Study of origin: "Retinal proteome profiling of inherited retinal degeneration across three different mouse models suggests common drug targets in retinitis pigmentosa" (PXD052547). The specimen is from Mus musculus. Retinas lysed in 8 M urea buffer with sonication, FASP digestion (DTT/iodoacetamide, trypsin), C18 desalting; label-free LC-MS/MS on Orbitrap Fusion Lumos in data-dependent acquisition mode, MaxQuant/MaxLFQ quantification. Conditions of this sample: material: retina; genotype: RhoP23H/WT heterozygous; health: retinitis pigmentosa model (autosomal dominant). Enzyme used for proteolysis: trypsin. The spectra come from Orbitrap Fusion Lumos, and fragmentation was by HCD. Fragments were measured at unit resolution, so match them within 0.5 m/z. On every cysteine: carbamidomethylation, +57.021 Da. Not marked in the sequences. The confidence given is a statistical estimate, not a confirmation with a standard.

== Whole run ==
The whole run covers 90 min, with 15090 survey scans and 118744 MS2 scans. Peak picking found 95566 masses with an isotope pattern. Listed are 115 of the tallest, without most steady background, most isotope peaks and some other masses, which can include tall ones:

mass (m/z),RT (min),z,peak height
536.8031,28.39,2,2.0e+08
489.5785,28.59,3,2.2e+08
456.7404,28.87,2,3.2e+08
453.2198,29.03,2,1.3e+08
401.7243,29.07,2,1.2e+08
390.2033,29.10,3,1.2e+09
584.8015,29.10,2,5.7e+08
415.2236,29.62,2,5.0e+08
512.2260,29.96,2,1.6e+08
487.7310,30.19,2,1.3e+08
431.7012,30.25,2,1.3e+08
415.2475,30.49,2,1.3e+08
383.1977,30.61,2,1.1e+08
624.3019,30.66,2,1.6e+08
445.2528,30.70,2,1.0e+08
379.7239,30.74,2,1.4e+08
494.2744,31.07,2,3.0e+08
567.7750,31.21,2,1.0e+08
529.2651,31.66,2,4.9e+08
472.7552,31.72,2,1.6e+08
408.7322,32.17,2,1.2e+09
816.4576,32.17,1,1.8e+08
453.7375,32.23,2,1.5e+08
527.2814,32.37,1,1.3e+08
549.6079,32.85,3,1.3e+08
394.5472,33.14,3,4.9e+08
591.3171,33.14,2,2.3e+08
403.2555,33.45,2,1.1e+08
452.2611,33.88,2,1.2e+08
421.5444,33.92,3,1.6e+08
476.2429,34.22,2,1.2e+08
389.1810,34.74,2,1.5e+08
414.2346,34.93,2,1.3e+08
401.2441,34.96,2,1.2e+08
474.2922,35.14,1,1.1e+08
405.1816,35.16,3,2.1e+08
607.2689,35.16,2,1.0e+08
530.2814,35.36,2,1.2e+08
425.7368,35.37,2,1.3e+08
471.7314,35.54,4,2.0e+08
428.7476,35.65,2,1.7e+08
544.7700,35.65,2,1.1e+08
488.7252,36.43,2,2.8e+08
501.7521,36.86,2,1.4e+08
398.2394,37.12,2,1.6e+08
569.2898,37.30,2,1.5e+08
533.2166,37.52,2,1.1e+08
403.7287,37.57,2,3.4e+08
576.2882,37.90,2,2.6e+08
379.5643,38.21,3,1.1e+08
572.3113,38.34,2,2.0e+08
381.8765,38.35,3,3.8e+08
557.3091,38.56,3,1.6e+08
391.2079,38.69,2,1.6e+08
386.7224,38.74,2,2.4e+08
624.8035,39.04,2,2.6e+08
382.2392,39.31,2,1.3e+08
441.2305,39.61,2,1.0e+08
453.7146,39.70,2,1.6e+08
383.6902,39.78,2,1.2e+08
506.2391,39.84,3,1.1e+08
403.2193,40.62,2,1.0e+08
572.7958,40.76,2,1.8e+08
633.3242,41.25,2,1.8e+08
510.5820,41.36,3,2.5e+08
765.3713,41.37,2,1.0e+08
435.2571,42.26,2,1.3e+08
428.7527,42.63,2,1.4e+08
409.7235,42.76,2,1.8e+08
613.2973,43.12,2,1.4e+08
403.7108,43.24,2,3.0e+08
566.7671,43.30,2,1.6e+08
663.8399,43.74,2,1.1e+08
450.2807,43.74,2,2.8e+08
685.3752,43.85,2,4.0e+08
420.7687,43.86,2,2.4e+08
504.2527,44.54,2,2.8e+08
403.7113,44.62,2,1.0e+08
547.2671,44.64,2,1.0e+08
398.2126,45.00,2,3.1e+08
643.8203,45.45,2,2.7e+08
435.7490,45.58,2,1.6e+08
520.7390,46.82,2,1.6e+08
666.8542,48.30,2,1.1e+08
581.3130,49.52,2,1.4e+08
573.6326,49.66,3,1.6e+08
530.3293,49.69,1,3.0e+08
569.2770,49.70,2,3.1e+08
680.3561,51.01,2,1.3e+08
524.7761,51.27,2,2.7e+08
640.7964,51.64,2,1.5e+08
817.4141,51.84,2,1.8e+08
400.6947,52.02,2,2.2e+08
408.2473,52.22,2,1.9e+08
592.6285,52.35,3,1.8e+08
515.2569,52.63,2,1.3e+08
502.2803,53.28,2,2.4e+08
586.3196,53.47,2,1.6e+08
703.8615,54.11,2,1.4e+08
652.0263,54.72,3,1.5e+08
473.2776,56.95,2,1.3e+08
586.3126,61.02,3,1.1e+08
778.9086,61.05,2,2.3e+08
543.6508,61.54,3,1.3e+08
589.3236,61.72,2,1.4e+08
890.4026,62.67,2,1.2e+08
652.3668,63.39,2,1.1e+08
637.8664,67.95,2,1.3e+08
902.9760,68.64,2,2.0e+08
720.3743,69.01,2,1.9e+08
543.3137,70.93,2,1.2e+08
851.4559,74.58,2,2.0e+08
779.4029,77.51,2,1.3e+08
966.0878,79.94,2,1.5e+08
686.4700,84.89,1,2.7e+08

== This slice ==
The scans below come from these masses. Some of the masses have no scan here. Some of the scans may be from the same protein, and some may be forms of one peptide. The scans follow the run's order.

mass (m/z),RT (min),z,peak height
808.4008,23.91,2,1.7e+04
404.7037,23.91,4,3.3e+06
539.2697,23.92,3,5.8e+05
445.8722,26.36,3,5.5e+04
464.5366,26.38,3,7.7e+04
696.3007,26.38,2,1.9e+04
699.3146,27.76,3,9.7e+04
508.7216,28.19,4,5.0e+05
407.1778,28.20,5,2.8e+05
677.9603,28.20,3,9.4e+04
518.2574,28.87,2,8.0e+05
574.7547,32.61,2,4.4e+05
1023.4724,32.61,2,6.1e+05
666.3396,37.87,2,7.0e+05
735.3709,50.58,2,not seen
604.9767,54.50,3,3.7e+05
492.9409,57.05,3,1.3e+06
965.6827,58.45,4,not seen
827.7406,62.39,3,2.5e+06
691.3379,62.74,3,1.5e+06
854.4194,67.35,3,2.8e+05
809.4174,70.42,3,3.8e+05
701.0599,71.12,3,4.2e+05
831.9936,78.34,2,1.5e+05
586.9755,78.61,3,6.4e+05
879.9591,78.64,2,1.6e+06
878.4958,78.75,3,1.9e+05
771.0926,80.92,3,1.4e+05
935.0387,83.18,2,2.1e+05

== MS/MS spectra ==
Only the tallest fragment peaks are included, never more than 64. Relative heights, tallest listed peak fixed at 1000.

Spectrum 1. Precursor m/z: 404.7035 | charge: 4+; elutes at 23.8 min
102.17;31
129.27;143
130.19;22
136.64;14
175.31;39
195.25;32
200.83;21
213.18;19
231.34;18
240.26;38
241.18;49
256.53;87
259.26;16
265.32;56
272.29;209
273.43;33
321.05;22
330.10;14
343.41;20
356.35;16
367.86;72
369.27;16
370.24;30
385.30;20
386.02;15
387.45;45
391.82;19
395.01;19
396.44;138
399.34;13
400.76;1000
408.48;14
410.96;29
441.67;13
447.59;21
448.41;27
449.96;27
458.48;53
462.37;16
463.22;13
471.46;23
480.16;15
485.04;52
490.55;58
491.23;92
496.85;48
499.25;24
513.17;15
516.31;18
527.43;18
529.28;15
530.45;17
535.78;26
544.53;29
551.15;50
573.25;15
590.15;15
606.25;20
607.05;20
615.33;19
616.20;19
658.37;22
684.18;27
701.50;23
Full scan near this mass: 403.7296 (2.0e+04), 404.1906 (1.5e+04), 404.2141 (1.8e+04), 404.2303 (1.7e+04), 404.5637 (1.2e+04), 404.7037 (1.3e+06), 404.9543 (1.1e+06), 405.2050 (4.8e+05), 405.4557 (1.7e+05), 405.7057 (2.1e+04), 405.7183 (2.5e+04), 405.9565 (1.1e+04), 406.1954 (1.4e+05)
Fragment assignments: 175.31 [y1+], 272.29 [y2+], 458.48 [y7++], 551.15 [y9++], 387.45 [b3+], 701.50 [b6+], 544.53 [b9++], 256.53 [y4-H2O++]
Peptide: KEEEGQKEEEKPR
Estimated probability: 0.99
Protein: PC4 and SFRS1-interacting protein (Psip1, Q99JF8)

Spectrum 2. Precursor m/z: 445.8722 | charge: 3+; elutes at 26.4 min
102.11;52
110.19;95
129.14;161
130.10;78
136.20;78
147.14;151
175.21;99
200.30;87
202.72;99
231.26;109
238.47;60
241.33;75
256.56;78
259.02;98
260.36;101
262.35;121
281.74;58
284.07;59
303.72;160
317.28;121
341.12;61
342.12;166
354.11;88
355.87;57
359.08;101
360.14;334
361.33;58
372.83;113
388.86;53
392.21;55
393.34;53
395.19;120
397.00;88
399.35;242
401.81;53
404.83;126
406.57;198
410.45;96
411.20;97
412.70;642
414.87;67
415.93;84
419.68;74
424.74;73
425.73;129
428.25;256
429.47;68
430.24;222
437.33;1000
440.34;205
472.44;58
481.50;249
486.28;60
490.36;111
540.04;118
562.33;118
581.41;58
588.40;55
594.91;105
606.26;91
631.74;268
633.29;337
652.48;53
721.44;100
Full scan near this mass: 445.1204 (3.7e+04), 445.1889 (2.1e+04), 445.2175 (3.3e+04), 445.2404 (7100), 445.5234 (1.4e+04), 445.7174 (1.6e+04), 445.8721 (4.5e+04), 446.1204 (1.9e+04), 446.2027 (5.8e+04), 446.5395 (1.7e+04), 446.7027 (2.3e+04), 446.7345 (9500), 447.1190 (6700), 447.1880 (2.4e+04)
Fragment assignments: 175.21 [y1+], 317.28 [b4+], 581.41 [b12++], 260.36 [b6++ or b3+]
Peptide: TSAGTTDPEEATR
Estimated probability: 0.55
Other possibilities: EEPM(+15.99)EIDDTIK, 0.05
Protein: Ensconsin (Map7, O88735), if the peptide is right

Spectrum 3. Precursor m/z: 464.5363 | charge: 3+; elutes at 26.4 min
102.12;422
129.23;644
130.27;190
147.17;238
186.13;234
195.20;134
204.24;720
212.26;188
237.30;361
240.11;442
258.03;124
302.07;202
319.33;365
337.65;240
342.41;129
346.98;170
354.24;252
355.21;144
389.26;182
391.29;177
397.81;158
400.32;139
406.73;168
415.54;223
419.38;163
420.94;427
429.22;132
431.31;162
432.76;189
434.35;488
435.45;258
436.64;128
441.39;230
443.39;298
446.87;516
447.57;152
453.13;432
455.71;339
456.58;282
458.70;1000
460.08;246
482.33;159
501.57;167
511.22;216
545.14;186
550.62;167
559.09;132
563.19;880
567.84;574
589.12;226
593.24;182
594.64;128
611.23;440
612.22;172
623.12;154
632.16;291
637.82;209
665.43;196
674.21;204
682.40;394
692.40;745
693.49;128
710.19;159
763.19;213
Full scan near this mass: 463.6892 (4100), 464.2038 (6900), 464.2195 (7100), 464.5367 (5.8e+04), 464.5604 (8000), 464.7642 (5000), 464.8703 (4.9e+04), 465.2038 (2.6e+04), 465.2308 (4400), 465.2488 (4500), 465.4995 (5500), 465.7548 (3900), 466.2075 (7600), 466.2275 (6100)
Fragment assignments: 147.17 [y1+], 204.24 [y2+], 319.33 [y3+], 434.35 [y4+], 563.19 [y5+], 692.40 [y6+], 346.98 [y6++], 446.87 [y8++], 567.84 [y10++], 632.16 [y11++], 415.54 [b7++], 129.23 [y1-H2O+], 354.24 [b3-H2O+], 482.33 [b4-H2O+], 102.12 [a1+], 458.70 [parent-H2O+++], 693.49 [y6+ 13C]
Peptide: EQNKEAEEDDGK
Estimated probability: 0.99
Protein: High mobility group nucleosome-binding domain-containing protein 5 (Hmgn5, Q9JL35)

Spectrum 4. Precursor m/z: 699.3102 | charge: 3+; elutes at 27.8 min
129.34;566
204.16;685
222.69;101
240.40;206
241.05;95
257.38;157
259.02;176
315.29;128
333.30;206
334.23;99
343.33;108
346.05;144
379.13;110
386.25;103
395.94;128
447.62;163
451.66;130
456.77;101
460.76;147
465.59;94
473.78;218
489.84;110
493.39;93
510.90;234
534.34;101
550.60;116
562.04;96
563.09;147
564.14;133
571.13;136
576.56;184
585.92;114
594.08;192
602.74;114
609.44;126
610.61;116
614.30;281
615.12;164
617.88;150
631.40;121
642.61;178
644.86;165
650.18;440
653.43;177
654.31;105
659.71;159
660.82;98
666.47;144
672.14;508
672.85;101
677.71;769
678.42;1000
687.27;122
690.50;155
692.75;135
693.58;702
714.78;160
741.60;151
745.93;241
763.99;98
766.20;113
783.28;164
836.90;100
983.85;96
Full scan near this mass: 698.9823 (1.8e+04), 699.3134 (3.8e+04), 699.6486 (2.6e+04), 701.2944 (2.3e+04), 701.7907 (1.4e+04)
Fragment assignments: 204.16 [y2+], 333.30 [y3+], 576.56 [y5+], 690.50 [y6+], 346.05 [y6++], 473.78 [y8++], 653.43 [y11++], 257.38 [b2+], 386.25 [b3+], 395.94 [b6++], 510.90 [b8++], 315.29 [y3-H2O+], 129.34 [b2++ or y1-H2O+]
Peptide: KQEEQM(+15.99)ETEQQNKDEGK selected as M+1
Estimated probability: 0.65
Other possibilities: KQEEQ(+0.98)M(+15.99)ETEQQNKDEGK, 0.15
Protein: PC4 and SFRS1-interacting protein (Psip1, Q99JF8), if the peptide is right

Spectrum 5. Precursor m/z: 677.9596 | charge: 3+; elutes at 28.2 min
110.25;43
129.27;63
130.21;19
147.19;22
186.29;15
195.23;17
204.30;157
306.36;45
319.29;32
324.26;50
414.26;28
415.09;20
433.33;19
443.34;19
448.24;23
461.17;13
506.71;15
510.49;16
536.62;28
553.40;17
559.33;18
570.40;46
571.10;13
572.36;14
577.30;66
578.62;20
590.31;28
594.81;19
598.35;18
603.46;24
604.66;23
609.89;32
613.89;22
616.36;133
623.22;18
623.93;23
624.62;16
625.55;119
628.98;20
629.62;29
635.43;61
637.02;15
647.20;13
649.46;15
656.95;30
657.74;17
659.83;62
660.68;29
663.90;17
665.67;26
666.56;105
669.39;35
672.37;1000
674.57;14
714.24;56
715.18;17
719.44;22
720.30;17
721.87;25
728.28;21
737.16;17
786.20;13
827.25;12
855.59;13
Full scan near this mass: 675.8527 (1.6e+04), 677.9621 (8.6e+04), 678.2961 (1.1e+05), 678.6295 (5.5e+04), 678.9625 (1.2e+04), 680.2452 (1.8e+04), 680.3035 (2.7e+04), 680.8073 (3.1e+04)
Fragment assignments: 147.19 [y1+], 204.30 [y2+], 319.29 [y3+], 448.24 [y4+], 577.30 [y5+], 628.98 [y11++], 721.87 [y13++], 616.36 [y16+++], 324.26 [b3+], 590.31 [b5+], 603.46 [b11++], 659.83 [b12++], 129.27 [y1-H2O+], 672.37 [parent-H2O+++], 110.25 [imm. H]
Peptide: EGHHEEGGKEDLHEEDGK
Estimated probability: 0.99
Protein: High mobility group nucleosome-binding domain-containing protein 5 (Hmgn5, Q9JL35)

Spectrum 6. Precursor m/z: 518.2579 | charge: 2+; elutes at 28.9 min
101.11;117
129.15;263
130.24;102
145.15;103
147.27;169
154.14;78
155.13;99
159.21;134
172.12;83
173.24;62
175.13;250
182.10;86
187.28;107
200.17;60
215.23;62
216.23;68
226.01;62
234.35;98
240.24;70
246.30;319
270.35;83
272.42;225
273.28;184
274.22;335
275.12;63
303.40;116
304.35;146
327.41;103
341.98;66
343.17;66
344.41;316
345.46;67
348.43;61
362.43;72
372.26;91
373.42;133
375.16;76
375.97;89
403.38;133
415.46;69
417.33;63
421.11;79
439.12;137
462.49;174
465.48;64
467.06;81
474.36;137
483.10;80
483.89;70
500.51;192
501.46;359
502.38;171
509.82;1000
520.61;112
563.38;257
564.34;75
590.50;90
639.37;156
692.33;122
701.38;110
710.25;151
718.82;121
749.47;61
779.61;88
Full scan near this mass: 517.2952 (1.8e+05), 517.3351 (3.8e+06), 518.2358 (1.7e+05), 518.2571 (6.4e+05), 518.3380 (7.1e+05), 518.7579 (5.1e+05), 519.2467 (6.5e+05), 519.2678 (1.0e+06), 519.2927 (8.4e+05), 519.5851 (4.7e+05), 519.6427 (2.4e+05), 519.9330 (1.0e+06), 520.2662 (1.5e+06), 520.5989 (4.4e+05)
Fragment assignments: 175.13 [y1+], 462.49 [y4+], 563.38 [y5+], 692.33 [y6+], 749.47 [y7+], 200.17 [b2+], 344.41 [b4+], 182.10 [b2-H2O+], 101.11 [a1+], 172.12 [a2+], 270.35 [y2-H2O+ or b3-NH3+], 564.34 [y5+ 13C]
Peptide: QASGETSSLR
Estimated probability: 0.99
Protein: Zinc finger protein castor homolog 1 (Casz1, Q9CWL2)

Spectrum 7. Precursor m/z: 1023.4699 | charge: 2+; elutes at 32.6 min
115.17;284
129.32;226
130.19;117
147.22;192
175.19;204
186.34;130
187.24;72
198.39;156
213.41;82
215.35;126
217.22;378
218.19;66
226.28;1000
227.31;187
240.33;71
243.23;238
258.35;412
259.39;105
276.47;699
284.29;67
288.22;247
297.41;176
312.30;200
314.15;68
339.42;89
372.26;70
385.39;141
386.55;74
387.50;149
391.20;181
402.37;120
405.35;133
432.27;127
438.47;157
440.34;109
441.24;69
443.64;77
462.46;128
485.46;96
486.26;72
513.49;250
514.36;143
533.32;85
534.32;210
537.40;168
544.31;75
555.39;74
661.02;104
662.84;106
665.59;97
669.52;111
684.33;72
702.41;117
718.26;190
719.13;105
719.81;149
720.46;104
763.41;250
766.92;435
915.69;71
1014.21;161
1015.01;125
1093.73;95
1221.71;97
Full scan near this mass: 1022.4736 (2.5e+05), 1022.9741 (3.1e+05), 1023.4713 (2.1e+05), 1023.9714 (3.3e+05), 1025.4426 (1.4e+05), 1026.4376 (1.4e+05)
Fragment assignments: 147.22 [y1+], 276.47 [y2+], 391.20 [y3+], 462.46 [y4+], 533.32 [y5+], 718.26 [y7+], 243.23 [b2+], 372.26 [b3+], 129.32 [y1-H2O+], 215.35 [a2+], 719.13 [y7+ 13C]
Peptide: IEESGTEEARPEGQAADEK
Estimated probability: 0.99
Protein: SWI/SNF complex subunit SMARCC2 (Smarcc2, Q6PDG5)

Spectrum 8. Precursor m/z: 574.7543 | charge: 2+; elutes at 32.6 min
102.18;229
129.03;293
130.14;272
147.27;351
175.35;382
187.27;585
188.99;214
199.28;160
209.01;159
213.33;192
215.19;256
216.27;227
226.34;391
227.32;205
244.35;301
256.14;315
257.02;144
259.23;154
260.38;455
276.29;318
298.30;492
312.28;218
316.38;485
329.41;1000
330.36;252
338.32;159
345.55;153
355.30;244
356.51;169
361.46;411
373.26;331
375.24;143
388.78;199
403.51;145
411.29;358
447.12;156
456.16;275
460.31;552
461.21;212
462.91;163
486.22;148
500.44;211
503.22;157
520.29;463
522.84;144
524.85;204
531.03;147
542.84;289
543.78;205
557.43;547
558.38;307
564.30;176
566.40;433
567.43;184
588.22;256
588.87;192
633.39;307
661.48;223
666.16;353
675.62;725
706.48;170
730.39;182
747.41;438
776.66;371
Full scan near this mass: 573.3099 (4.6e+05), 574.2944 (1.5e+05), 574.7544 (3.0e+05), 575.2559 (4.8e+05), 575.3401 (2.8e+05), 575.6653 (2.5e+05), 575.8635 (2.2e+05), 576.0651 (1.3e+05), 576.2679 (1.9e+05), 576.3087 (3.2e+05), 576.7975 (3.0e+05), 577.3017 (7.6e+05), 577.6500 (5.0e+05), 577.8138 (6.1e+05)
Fragment assignments: 175.35 [y1+], 329.41 [y3+], 460.31 [y4+], 675.62 [y6+], 338.32 [y6++], 776.66 [y7+], 244.35 [b2+], 373.26 [b3+], 312.28 [y3-NH3+], 226.34 [b2-H2O+], 355.30 [b3-H2O+], 102.18 [a1+], 461.21 [y4+ 13C]
Peptide: ENETSQMPGR
Estimated probability: 0.99
Protein: Glutamate-rich protein 5 (Erich5, Q8K0S2)

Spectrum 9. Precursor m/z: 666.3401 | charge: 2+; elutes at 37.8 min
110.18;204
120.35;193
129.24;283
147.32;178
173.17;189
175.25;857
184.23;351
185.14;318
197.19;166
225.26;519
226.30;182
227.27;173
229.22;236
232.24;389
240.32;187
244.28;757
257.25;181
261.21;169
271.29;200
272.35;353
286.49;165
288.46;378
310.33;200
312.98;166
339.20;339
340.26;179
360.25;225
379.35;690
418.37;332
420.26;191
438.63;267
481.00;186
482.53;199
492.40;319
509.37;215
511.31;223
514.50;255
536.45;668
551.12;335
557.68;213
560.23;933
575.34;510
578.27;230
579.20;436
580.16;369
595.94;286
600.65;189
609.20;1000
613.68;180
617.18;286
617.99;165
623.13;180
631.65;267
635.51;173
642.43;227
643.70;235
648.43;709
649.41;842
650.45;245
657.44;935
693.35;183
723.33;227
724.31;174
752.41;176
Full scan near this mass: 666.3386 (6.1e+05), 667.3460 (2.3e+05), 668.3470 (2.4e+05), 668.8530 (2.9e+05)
Fragment assignments: 175.25 [y1+], 232.24 [y2+], 360.25 [y3+], 560.23 [y5+], 723.33 [y6+], 623.13 [y11++], 225.26 [b2+], 609.20 [b6+], 492.40 [b5-H2O+], 197.19 [a2+], 657.44 [parent-H2O++], 110.18 [imm. H]
Peptide: SHN(+0.98)VAVYSIQGR
Estimated probability: 0.45
Other possibilities: SHNVAVYSIQ(+0.98)GR, 0.05
Protein: Protein phosphatase 1L (Ppm1l, Q8BHN0), if the peptide is right

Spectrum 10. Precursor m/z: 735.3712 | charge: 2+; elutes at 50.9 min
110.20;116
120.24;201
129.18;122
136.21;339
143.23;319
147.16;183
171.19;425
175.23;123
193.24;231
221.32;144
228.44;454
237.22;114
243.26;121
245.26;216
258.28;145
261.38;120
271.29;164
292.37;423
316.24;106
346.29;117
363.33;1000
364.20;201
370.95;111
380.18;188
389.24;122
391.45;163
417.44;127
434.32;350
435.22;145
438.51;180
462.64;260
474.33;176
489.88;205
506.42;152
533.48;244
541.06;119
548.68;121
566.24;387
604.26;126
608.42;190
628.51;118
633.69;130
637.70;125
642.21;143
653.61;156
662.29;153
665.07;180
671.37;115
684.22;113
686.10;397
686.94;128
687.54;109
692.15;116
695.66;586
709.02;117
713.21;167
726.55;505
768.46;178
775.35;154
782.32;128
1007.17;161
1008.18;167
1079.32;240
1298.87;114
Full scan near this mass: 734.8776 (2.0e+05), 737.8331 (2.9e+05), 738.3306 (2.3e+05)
Fragment assignments: 147.16 [y1+], 438.51 [y3+], 566.24 [y4+], 695.66 [y5+], 686.10 [y12++], 171.19 [b2+], 228.44 [b3+], 391.45 [b4+], 462.64 [b5+], 533.48 [b6+], 258.28 [y2-NH3+], 143.23 [a2+], 363.33 [a4+], 726.55 [parent-H2O++], 136.21 [imm. Y]
Peptide: VAGYAAQ(+0.98)LEQYQK
Estimated probability: 0.95
Protein: Alpha-soluble NSF attachment protein (Napa, Q9DB05)

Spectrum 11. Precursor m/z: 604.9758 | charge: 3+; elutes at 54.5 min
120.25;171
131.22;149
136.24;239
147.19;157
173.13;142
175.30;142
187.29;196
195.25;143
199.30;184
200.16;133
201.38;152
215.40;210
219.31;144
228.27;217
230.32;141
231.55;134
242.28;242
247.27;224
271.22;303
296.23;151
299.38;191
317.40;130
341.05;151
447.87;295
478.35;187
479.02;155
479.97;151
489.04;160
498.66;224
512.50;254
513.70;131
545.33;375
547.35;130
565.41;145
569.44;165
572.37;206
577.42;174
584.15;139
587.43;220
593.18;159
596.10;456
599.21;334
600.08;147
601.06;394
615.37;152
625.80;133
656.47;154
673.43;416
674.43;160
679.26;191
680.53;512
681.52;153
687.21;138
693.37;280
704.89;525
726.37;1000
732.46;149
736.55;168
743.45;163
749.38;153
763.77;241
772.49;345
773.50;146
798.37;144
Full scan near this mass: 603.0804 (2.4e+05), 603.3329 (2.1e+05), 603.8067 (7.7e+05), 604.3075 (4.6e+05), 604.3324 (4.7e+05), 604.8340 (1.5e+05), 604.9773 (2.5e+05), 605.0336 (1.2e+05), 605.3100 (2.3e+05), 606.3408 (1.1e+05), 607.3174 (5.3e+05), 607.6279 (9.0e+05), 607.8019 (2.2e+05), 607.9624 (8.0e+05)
Fragment assignments: 147.19 [y1+], 317.40 [y3+], 545.33 [y5+], 673.43 [y6+], 772.49 [y7+], 195.25 [b2+], 565.41 [b6+], 680.53 [b7+], 798.37 [b15++], 547.35 [b6-H2O+], 599.21 [parent-H2O+++], 674.43 [y6+ 13C], 773.50 [y7+ 13C]
Peptide: GHVTGIDMTEVQVEVAK
Estimated probability: 0.99
Protein: Arsenite methyltransferase (As3mt, Q91WU5)

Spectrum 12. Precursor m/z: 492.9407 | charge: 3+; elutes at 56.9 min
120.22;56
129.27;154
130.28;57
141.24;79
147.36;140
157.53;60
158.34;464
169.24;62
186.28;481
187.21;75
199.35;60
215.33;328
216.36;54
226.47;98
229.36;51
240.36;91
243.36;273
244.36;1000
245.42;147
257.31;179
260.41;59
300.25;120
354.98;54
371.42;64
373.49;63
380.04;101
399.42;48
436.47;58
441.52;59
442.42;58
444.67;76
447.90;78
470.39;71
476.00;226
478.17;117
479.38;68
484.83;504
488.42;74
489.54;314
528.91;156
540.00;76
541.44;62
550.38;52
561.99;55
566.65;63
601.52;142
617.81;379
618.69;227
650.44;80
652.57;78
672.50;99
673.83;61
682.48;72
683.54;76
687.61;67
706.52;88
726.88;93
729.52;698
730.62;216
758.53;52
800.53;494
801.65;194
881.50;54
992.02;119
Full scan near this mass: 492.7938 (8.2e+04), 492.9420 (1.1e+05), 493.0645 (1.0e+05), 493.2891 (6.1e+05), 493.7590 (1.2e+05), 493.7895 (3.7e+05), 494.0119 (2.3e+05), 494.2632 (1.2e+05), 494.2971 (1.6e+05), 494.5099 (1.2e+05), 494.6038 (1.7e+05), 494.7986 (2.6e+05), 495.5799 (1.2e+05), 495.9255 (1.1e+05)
Fragment assignments: 147.36 [y1+], 260.41 [y2+], 488.42 [y4+], 243.36 [b2+], 129.27 [y1-H2O+], 601.52 [b5-H2O+], 729.52 [b6-H2O+], 215.33 [a2+], 617.81 [y10++ or y5+]
Peptide: Q(+0.98)LNYVQLEIDIK
Estimated probability: 0.30
Other possibilities: GKGGVWRVVYMPK, 0.25; QLNYVQLEIDIK selected as M+1, 0.20
Protein: Twinfilin-1 (Twf1, Q91YR1), if the peptide is right

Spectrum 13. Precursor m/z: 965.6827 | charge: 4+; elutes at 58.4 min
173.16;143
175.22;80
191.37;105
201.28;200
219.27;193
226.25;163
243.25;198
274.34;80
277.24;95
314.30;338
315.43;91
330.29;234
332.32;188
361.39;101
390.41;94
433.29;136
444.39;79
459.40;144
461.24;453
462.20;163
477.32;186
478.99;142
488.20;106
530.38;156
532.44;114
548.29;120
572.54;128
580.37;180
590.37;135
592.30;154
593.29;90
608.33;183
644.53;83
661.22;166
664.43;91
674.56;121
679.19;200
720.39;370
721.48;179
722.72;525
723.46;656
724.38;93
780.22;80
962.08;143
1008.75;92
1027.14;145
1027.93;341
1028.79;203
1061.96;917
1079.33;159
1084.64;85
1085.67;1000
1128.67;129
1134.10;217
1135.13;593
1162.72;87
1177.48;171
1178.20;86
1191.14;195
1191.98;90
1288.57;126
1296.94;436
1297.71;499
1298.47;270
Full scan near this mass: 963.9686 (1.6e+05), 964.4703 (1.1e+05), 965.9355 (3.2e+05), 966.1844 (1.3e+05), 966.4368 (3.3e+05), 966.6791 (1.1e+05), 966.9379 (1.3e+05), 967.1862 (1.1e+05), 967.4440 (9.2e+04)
Fragment assignments: 175.22 [y1+], 592.30 [y4+], 720.39 [y5+], 548.29 [y8++], 723.46 [y12++], 1162.72 [y21++], 1191.14 [y22++], 1296.94 [y24++], 1008.75 [y28+++], 1027.93 [y29+++], 219.27 [b2+], 332.32 [b3+], 461.24 [b4+], 608.33 [b5+], 679.19 [b6+], 314.30 [b3-H2O+], 444.39 [b4-NH3+], 590.37 [b5-H2O+], 1135.13 [b23-H2O++], 433.29 [a4+], 580.37 [a5+], 1134.10 [y20++ or y32+++], 462.20 [b4+ 13C], 721.48 [y5+ 13C]
Peptide: MSLEFATGDSTQPNGGLSHTGTPKPPGVQ(+0.98)MDQPCCR
Estimated probability: 0.35
Other possibilities: MSLEFATGDSTQPNGGLSHTGTPKPPGVQMDQ(+0.98)PCCR, 0.35; MSLEFATGDSTQPN(+0.98)GGLSHTGTPKPPGVQMDQPCCR, 0.05
Protein: Endophilin-A1 (Sh3gl2, Q62420), if the peptide is right

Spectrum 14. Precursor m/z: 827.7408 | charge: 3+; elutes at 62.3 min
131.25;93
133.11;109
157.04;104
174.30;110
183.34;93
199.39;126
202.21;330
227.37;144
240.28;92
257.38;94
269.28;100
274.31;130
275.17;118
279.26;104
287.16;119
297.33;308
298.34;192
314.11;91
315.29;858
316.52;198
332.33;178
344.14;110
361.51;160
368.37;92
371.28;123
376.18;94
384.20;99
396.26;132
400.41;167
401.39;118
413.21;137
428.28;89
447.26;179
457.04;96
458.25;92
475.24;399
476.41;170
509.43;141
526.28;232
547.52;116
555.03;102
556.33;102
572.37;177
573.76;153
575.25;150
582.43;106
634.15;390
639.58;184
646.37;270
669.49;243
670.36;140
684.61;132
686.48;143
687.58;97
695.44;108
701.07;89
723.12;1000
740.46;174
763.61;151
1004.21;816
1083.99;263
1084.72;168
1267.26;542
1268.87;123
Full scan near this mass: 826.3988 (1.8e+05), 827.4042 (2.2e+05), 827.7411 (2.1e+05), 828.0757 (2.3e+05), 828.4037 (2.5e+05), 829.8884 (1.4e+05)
Fragment assignments: 1004.21 [y18++], 1083.99 [y19++], 723.12 [y19+++], 202.21 [b2+], 315.29 [b3+], 475.24 [b4+], 297.33 [b3-H2O+], 447.26 [a4+], 572.37 [y4+ or b5+], 476.41 [b4+ 13C]
Peptide: NSLCPSGGNILTPLLQQ(+0.98)DCHQK
Estimated probability: 0.40
Other possibilities: NSLCPSGGNILTPLLQ(+0.98)QDCHQK, 0.30; NSLCPSGGNILTPLLQQDCHQK selected as M+1, 0.10
Protein: CD81 antigen (Cd81, P35762), if the peptide is right

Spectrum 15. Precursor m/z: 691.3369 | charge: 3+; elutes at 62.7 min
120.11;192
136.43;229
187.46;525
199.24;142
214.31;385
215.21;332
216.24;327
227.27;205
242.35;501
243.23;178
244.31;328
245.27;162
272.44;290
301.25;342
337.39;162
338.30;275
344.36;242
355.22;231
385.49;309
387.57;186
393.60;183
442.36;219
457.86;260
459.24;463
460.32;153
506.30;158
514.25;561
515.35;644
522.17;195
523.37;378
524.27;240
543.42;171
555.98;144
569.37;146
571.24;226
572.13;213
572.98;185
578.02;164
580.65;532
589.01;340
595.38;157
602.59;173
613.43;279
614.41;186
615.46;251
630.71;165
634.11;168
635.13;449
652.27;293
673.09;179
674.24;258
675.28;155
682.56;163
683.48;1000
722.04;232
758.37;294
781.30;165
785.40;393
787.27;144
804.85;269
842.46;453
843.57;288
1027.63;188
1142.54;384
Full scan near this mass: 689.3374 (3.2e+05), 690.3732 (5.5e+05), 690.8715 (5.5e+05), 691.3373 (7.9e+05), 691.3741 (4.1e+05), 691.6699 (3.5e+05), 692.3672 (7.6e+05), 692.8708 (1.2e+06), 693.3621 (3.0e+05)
Fragment assignments: 272.44 [y2+], 385.49 [y3+], 514.25 [y4+], 613.43 [y5+], 785.40 [y7+], 842.46 [y8+], 578.02 [y11++], 244.31 [b2+], 589.01 [b5+], 523.37 [b9++], 615.46 [b11++], 595.38 [y5-H2O+], 787.27 [b7-NH3+], 843.57 [y8+ 13C]
Peptide: NETDESQIQLAGGDVELPR selected as M+1
Estimated probability: 0.90
Protein: Complexin-3 (Cplx3, Q8R1B5)

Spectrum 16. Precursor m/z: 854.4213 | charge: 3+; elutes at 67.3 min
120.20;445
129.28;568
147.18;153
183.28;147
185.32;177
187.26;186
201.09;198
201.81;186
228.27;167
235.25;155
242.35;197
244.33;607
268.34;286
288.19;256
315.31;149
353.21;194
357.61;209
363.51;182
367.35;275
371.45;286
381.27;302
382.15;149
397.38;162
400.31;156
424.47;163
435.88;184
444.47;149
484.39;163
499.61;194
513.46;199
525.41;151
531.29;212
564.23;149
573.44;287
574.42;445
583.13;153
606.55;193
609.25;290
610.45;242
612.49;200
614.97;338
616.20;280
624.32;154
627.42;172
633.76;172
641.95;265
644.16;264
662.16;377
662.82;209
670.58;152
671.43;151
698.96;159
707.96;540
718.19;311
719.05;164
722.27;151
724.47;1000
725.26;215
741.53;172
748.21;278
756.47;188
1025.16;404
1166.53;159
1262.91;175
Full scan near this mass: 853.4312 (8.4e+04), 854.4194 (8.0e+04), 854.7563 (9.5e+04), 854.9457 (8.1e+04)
Fragment assignments: 147.18 [y1+], 244.33 [y2+], 381.27 [y3+], 609.25 [y5+], 724.47 [y6+], 444.47 [y7++], 574.42 [y9++], 1262.91 [y10+], 718.19 [y12++], 242.35 [b2+], 371.45 [b3+], 484.39 [b4+], 357.61 [b6++], 614.97 [b11++], 707.96 [b13++], 129.28 [y1-H2O+], 353.21 [b3-H2O+], 698.96 [b13-H2O++], 120.20 [imm. F]
Peptide: KIEIDNGDELTADFLYDEVHPK
Estimated probability: 0.99
Protein: Twinfilin-1 (Twf1, Q91YR1)

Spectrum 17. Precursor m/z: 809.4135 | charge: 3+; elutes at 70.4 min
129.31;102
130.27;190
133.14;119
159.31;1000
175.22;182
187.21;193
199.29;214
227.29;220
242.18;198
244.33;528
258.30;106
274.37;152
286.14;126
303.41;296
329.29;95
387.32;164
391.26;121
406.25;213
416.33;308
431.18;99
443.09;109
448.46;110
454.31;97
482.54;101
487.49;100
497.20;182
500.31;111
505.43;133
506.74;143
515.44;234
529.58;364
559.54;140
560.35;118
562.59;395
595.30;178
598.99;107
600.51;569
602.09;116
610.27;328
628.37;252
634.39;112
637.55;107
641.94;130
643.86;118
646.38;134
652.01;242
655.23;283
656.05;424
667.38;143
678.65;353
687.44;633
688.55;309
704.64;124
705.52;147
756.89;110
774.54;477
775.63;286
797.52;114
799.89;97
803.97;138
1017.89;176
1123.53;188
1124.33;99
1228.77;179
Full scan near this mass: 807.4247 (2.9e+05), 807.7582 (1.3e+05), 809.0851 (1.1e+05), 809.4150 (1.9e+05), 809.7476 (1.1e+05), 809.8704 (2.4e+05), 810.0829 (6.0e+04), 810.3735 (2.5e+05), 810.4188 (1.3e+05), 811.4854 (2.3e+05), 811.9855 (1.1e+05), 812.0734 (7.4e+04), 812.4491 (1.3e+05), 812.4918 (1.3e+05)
Fragment assignments: 175.22 [y1+], 303.41 [y2+], 416.33 [y3+], 529.58 [y4+], 600.51 [y5+], 687.44 [y6+], 774.54 [y7+], 652.01 [y11++], 227.29 [b2+], 1123.53 [b10+], 562.59 [b10++], 646.38 [b11-H2O++], 199.29 [a2+], 159.31 [imm. W], 688.55 [y6+ 13C], 775.63 [y7+ 13C]
Peptide: ILNAHMDSLQWVDQSSALLQR selected as M+1
Estimated probability: 0.85
Protein: Nuclear pore glycoprotein p62 (Nup62, Q63850)

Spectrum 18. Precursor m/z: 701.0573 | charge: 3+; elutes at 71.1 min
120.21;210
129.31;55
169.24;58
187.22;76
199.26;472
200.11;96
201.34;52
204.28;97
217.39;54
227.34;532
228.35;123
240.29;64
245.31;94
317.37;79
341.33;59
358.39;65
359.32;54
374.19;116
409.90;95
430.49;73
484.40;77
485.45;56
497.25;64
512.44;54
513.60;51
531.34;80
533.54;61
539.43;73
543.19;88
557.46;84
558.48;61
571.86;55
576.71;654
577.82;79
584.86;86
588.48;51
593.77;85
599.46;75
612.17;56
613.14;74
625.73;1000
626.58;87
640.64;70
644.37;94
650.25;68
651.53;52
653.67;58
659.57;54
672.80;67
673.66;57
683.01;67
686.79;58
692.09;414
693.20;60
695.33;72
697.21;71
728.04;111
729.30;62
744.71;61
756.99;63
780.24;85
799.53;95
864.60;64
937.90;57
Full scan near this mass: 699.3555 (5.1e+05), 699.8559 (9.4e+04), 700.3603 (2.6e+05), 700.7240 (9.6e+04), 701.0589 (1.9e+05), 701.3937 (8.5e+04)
Fragment assignments: 204.28 [y2+], 317.37 [y3+], 430.49 [y4+], 531.34 [y5+], 644.37 [y6+], 780.24 [y14++], 576.71 [y16+++], 625.73 [y17+++], 227.34 [b2+], 374.19 [b3+], 199.26 [a2+], 120.21 [imm. F]
Peptide: IIFPAAEDKDQDLITIIGK selected as M+1
Estimated probability: 0.40
Other possibilities: IIFPAAEDKDQ(+0.98)DLITIIGK, 0.40
Protein: Vigilin (Hdlbp, Q8VDJ3)

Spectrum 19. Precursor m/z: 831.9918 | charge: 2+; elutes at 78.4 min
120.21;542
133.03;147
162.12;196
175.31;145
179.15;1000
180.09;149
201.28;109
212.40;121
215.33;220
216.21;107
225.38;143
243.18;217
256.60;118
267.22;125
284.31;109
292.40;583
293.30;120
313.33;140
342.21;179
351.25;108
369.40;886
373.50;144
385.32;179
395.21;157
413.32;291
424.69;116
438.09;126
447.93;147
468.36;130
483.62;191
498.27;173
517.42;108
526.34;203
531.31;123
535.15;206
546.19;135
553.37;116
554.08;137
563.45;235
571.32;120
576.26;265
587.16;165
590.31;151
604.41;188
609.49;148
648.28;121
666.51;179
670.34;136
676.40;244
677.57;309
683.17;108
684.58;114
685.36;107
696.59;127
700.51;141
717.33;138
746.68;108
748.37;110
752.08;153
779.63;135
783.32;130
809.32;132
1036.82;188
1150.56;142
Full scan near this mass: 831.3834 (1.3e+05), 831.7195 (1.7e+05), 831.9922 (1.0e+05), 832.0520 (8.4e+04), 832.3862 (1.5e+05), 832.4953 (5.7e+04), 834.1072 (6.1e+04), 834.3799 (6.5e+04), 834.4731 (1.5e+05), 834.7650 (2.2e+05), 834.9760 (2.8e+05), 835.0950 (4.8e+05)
Fragment assignments: 175.31 [y1+], 369.40 [y3+], 468.36 [y4+], 696.59 [y6+], 1036.82 [y10+], 243.18 [b2+], 413.32 [b4+], 526.34 [b5+], 684.58 [b7+], 351.25 [y3-H2O+], 395.21 [b4-H2O+], 609.49 [b6-H2O+], 666.51 [b7-H2O+], 385.32 [a4+]
Peptide: EILGLTGVALEVVPPR
Estimated probability: 0.99
Protein: Uncharacterized protein (1810009N02Rik, Q9D927)

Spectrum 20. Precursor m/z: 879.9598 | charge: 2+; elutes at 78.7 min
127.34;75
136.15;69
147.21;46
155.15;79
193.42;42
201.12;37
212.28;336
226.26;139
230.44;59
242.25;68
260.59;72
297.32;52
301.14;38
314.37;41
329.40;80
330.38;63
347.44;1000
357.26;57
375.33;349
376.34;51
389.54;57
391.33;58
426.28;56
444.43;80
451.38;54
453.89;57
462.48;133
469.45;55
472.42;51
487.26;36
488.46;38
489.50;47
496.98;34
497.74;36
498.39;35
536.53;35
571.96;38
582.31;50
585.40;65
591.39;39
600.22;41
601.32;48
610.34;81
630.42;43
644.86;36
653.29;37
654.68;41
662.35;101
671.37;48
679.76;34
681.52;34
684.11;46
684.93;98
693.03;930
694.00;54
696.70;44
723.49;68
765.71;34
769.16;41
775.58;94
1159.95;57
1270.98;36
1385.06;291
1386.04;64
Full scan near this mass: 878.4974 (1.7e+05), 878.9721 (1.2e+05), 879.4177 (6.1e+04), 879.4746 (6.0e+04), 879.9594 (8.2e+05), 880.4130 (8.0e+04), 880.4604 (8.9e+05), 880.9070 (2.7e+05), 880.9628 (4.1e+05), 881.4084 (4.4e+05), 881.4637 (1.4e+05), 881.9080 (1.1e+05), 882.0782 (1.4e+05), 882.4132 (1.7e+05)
Fragment assignments: 147.21 [y1+], 391.33 [y3+], 462.48 [y4+], 591.39 [y5+], 662.35 [y6+], 775.58 [y7+], 1159.95 [y11+], 1385.06 [y13+], 693.03 [y13++], 155.15 [b2+], 212.28 [b3+], 375.33 [b4+], 472.42 [b5+], 671.37 [b7+], 242.25 [y2-H2O+], 357.26 [b4-H2O+], 582.31 [b6-H2O+], 127.34 [a2+], 347.44 [a4+], 444.43 [y4-H2O+ or a5+], 136.15 [imm. Y], 376.34 [b4+ 13C], 1386.04 [y13+ 13C]
Peptide: GPGYPQAEALLAEAMLK
Estimated probability: 0.99
Protein: Endophilin-A1 (Sh3gl2, Q62420)

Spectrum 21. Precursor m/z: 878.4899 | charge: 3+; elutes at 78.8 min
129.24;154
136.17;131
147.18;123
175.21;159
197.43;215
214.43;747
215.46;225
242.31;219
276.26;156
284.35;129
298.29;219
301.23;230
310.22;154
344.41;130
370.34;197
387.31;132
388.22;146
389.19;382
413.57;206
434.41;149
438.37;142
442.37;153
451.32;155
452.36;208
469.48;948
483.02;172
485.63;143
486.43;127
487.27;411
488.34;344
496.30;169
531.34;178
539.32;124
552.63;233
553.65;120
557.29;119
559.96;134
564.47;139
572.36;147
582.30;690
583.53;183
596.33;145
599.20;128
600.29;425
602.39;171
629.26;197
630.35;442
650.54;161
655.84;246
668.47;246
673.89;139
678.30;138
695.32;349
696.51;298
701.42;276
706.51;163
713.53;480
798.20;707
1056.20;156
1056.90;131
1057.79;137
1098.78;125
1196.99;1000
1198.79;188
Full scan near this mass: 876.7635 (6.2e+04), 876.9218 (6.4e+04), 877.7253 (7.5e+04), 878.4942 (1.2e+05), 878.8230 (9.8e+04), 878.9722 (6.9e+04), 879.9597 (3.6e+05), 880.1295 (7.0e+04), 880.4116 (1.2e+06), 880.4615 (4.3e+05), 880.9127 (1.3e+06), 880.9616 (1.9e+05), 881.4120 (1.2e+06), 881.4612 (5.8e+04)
Fragment assignments: none made
Peptide: none found

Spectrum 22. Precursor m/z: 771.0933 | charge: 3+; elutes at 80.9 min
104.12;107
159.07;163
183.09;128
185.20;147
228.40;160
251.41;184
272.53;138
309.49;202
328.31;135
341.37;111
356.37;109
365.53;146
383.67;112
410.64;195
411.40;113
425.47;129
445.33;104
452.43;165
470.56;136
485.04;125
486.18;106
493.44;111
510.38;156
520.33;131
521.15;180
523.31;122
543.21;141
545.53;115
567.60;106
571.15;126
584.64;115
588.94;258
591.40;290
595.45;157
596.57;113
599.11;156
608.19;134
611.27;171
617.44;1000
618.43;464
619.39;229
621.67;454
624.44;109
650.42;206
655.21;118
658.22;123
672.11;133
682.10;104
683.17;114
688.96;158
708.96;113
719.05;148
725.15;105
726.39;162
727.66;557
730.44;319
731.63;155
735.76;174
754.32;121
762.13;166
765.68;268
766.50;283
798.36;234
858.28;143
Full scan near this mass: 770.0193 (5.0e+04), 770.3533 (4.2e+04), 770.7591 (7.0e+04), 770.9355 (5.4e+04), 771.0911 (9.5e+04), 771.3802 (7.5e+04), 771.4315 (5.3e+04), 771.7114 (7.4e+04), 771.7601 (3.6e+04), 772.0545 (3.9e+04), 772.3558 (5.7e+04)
Fragment assignments: none made
Peptide: no peptide assigned

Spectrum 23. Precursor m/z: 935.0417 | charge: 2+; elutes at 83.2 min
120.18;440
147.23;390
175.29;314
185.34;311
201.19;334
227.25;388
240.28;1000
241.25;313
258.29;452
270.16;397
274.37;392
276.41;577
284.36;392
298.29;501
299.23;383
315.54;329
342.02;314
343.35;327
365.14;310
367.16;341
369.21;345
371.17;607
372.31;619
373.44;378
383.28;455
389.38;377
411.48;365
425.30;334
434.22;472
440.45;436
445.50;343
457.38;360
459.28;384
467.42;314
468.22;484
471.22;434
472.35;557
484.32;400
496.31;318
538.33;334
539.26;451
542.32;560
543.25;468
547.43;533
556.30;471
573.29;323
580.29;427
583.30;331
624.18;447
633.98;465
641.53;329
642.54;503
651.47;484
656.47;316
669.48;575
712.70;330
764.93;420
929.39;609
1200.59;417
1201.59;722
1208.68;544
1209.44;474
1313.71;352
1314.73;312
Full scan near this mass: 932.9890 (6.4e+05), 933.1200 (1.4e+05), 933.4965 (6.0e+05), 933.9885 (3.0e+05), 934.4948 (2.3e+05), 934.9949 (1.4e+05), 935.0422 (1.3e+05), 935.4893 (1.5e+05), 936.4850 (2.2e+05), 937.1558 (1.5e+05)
Fragment assignments: 147.23 [y1+], 434.22 [y4+], 547.43 [y5+], 929.39 [y9+], 1200.59 [y12+], 1313.71 [y13+], 258.29 [b3+], 371.17 [b4+], 556.30 [b6+], 669.48 [b7+], 538.33 [b6-H2O+], 539.26 [b6-NH3+], 651.47 [b7-H2O+], 1314.73 [y13+ 13C]
Peptide: ASVLGQLASLPGLDLSSLK
Estimated probability: 0.90
Protein: Complexin-3 (Cplx3, Q8R1B5)

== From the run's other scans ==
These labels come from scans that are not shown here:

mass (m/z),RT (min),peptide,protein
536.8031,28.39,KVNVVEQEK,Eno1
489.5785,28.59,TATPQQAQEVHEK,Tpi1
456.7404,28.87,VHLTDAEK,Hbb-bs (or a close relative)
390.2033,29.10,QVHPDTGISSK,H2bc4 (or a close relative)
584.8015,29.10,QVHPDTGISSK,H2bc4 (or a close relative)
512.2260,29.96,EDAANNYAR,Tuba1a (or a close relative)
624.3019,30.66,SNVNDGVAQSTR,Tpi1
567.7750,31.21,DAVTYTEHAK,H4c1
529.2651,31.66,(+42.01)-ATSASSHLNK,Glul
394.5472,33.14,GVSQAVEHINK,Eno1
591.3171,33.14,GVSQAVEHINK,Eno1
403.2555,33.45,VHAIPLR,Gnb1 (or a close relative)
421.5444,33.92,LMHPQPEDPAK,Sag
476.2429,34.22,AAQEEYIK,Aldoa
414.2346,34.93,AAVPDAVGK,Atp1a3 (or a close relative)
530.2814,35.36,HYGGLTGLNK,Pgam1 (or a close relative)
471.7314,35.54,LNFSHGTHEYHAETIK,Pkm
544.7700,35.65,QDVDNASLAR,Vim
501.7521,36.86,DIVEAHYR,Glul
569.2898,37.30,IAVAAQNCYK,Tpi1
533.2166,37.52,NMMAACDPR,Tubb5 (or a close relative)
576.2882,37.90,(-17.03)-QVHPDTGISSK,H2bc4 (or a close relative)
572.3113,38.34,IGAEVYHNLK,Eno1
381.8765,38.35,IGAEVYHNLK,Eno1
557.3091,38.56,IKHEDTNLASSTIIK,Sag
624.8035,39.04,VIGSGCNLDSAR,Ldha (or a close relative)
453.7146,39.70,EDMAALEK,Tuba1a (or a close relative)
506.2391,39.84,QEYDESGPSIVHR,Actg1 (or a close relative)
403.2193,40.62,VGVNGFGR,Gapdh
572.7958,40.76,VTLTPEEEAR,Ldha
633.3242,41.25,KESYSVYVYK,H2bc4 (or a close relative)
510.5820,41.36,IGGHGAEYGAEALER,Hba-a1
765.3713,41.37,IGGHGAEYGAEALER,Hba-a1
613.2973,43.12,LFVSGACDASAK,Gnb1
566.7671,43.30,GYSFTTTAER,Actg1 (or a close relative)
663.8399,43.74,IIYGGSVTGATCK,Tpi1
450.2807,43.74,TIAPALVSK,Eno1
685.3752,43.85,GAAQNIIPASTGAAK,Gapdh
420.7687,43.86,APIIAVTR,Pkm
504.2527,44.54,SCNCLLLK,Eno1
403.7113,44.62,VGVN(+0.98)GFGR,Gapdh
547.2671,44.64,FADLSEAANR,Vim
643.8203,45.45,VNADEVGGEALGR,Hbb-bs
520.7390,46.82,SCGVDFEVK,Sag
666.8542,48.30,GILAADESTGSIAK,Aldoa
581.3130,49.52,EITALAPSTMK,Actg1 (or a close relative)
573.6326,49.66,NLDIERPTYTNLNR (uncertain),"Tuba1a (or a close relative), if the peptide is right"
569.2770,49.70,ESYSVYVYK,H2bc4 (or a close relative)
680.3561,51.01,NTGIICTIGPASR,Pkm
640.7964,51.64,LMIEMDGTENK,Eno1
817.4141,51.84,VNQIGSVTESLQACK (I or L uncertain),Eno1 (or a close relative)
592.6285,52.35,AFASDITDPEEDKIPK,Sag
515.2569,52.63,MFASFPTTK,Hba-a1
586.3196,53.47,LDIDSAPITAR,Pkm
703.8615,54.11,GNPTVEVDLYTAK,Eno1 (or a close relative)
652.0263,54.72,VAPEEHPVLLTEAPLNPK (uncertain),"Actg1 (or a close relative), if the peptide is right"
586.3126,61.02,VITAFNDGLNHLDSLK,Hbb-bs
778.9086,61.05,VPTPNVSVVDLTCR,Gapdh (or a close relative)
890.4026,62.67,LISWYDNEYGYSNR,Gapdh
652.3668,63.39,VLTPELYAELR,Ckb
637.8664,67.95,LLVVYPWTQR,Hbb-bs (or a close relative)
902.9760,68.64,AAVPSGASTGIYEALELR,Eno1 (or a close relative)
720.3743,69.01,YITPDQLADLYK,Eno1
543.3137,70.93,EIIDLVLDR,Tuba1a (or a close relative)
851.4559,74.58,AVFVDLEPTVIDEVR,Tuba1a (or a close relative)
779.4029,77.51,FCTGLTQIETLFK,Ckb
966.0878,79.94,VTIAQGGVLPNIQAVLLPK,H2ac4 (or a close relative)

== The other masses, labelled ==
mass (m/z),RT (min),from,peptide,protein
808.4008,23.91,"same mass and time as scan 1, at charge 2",KEEEGQKEEEKPR,Psip1
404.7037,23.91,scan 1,KEEEGQKEEEKPR,Psip1
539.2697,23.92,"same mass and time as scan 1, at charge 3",KEEEGQKEEEKPR,Psip1
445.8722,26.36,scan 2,TSAGTTDPEEATR (uncertain),"Map7, if the peptide is right"
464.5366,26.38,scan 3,EQNKEAEEDDGK,Hmgn5
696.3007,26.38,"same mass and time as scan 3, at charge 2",EQNKEAEEDDGK,Hmgn5
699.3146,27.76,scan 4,KQEEQM(+15.99)ETEQQNKDEGK selected as M+1 (uncertain),"Psip1, if the peptide is right"
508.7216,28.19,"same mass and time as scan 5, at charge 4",EGHHEEGGKEDLHEEDGK,Hmgn5
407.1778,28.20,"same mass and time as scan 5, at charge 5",EGHHEEGGKEDLHEEDGK,Hmgn5
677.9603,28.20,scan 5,EGHHEEGGKEDLHEEDGK,Hmgn5
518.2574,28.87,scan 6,QASGETSSLR,Casz1
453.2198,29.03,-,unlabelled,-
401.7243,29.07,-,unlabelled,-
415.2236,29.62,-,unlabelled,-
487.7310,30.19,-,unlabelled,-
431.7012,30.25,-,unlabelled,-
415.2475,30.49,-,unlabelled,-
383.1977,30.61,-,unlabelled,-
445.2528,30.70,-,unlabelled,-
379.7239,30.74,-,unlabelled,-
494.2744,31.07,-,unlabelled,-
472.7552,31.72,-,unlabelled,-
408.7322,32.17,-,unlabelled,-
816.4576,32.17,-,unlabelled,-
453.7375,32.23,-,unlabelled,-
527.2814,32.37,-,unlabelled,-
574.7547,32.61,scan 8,ENETSQMPGR,Erich5
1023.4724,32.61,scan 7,IEESGTEEARPEGQAADEK,Smarcc2
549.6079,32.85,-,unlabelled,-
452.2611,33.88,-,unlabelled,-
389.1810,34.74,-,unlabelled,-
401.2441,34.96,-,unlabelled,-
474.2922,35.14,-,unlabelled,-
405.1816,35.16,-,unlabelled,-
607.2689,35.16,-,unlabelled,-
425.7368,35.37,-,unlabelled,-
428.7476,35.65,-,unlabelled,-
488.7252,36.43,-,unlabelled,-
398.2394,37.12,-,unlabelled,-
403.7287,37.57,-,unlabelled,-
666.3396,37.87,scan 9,SHN(+0.98)VAVYSIQGR (only a guess),"Ppm1l, if the peptide is right"
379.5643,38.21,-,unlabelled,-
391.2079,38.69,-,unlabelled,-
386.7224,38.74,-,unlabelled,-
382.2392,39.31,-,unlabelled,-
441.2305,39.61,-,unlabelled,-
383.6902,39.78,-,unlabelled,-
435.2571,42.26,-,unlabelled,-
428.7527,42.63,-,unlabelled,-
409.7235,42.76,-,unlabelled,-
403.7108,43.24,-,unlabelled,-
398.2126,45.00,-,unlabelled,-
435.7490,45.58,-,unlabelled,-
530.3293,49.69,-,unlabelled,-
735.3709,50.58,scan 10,VAGYAAQ(+0.98)LEQYQK,Napa
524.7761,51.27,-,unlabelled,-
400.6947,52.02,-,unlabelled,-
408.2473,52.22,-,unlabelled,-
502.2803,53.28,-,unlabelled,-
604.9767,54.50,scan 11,GHVTGIDMTEVQVEVAK,As3mt
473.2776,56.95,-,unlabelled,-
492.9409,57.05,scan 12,Q(+0.98)LNYVQLEIDIK (only a guess),"Twf1, if the peptide is right"
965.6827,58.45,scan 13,MSLEFATGDSTQPNGGLSHTGTPKPPGVQ(+0.98)MDQPCCR (only a guess),"Sh3gl2, if the peptide is right"
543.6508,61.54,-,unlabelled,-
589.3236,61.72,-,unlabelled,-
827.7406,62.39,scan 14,NSLCPSGGNILTPLLQQ(+0.98)DCHQK (only a guess),"Cd81, if the peptide is right"
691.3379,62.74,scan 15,NETDESQIQLAGGDVELPR selected as M+1,Cplx3
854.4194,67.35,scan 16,KIEIDNGDELTADFLYDEVHPK,Twf1
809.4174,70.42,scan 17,ILNAHMDSLQWVDQSSALLQR selected as M+1,Nup62
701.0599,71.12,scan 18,IIFPAAEDKDQDLITIIGK selected as M+1 (uncertain),Hdlbp
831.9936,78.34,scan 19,EILGLTGVALEVVPPR,Uncharacterized protein (Q9D927)
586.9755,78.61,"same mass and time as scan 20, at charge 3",GPGYPQAEALLAEAMLK,Sh3gl2
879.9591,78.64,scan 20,GPGYPQAEALLAEAMLK,Sh3gl2
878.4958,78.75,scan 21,unlabelled,-
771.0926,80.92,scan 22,unlabelled,-
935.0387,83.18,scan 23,ASVLGQLASLPGLDLSSLK,Cplx3
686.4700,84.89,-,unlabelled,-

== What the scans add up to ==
- Scans 3 and 5: 2 peptides of High mobility group nucleosome-binding domain-containing protein 5 (Hmgn5, Q9JL35). These scans cover residues 214-225 and 336-353 of its 406 residues.
- Scans 15 and 23: 2 peptides of Complexin-3 (Cplx3, Q8R1B5). These scans cover residues 85-103 and 120-138 of its 158 residues.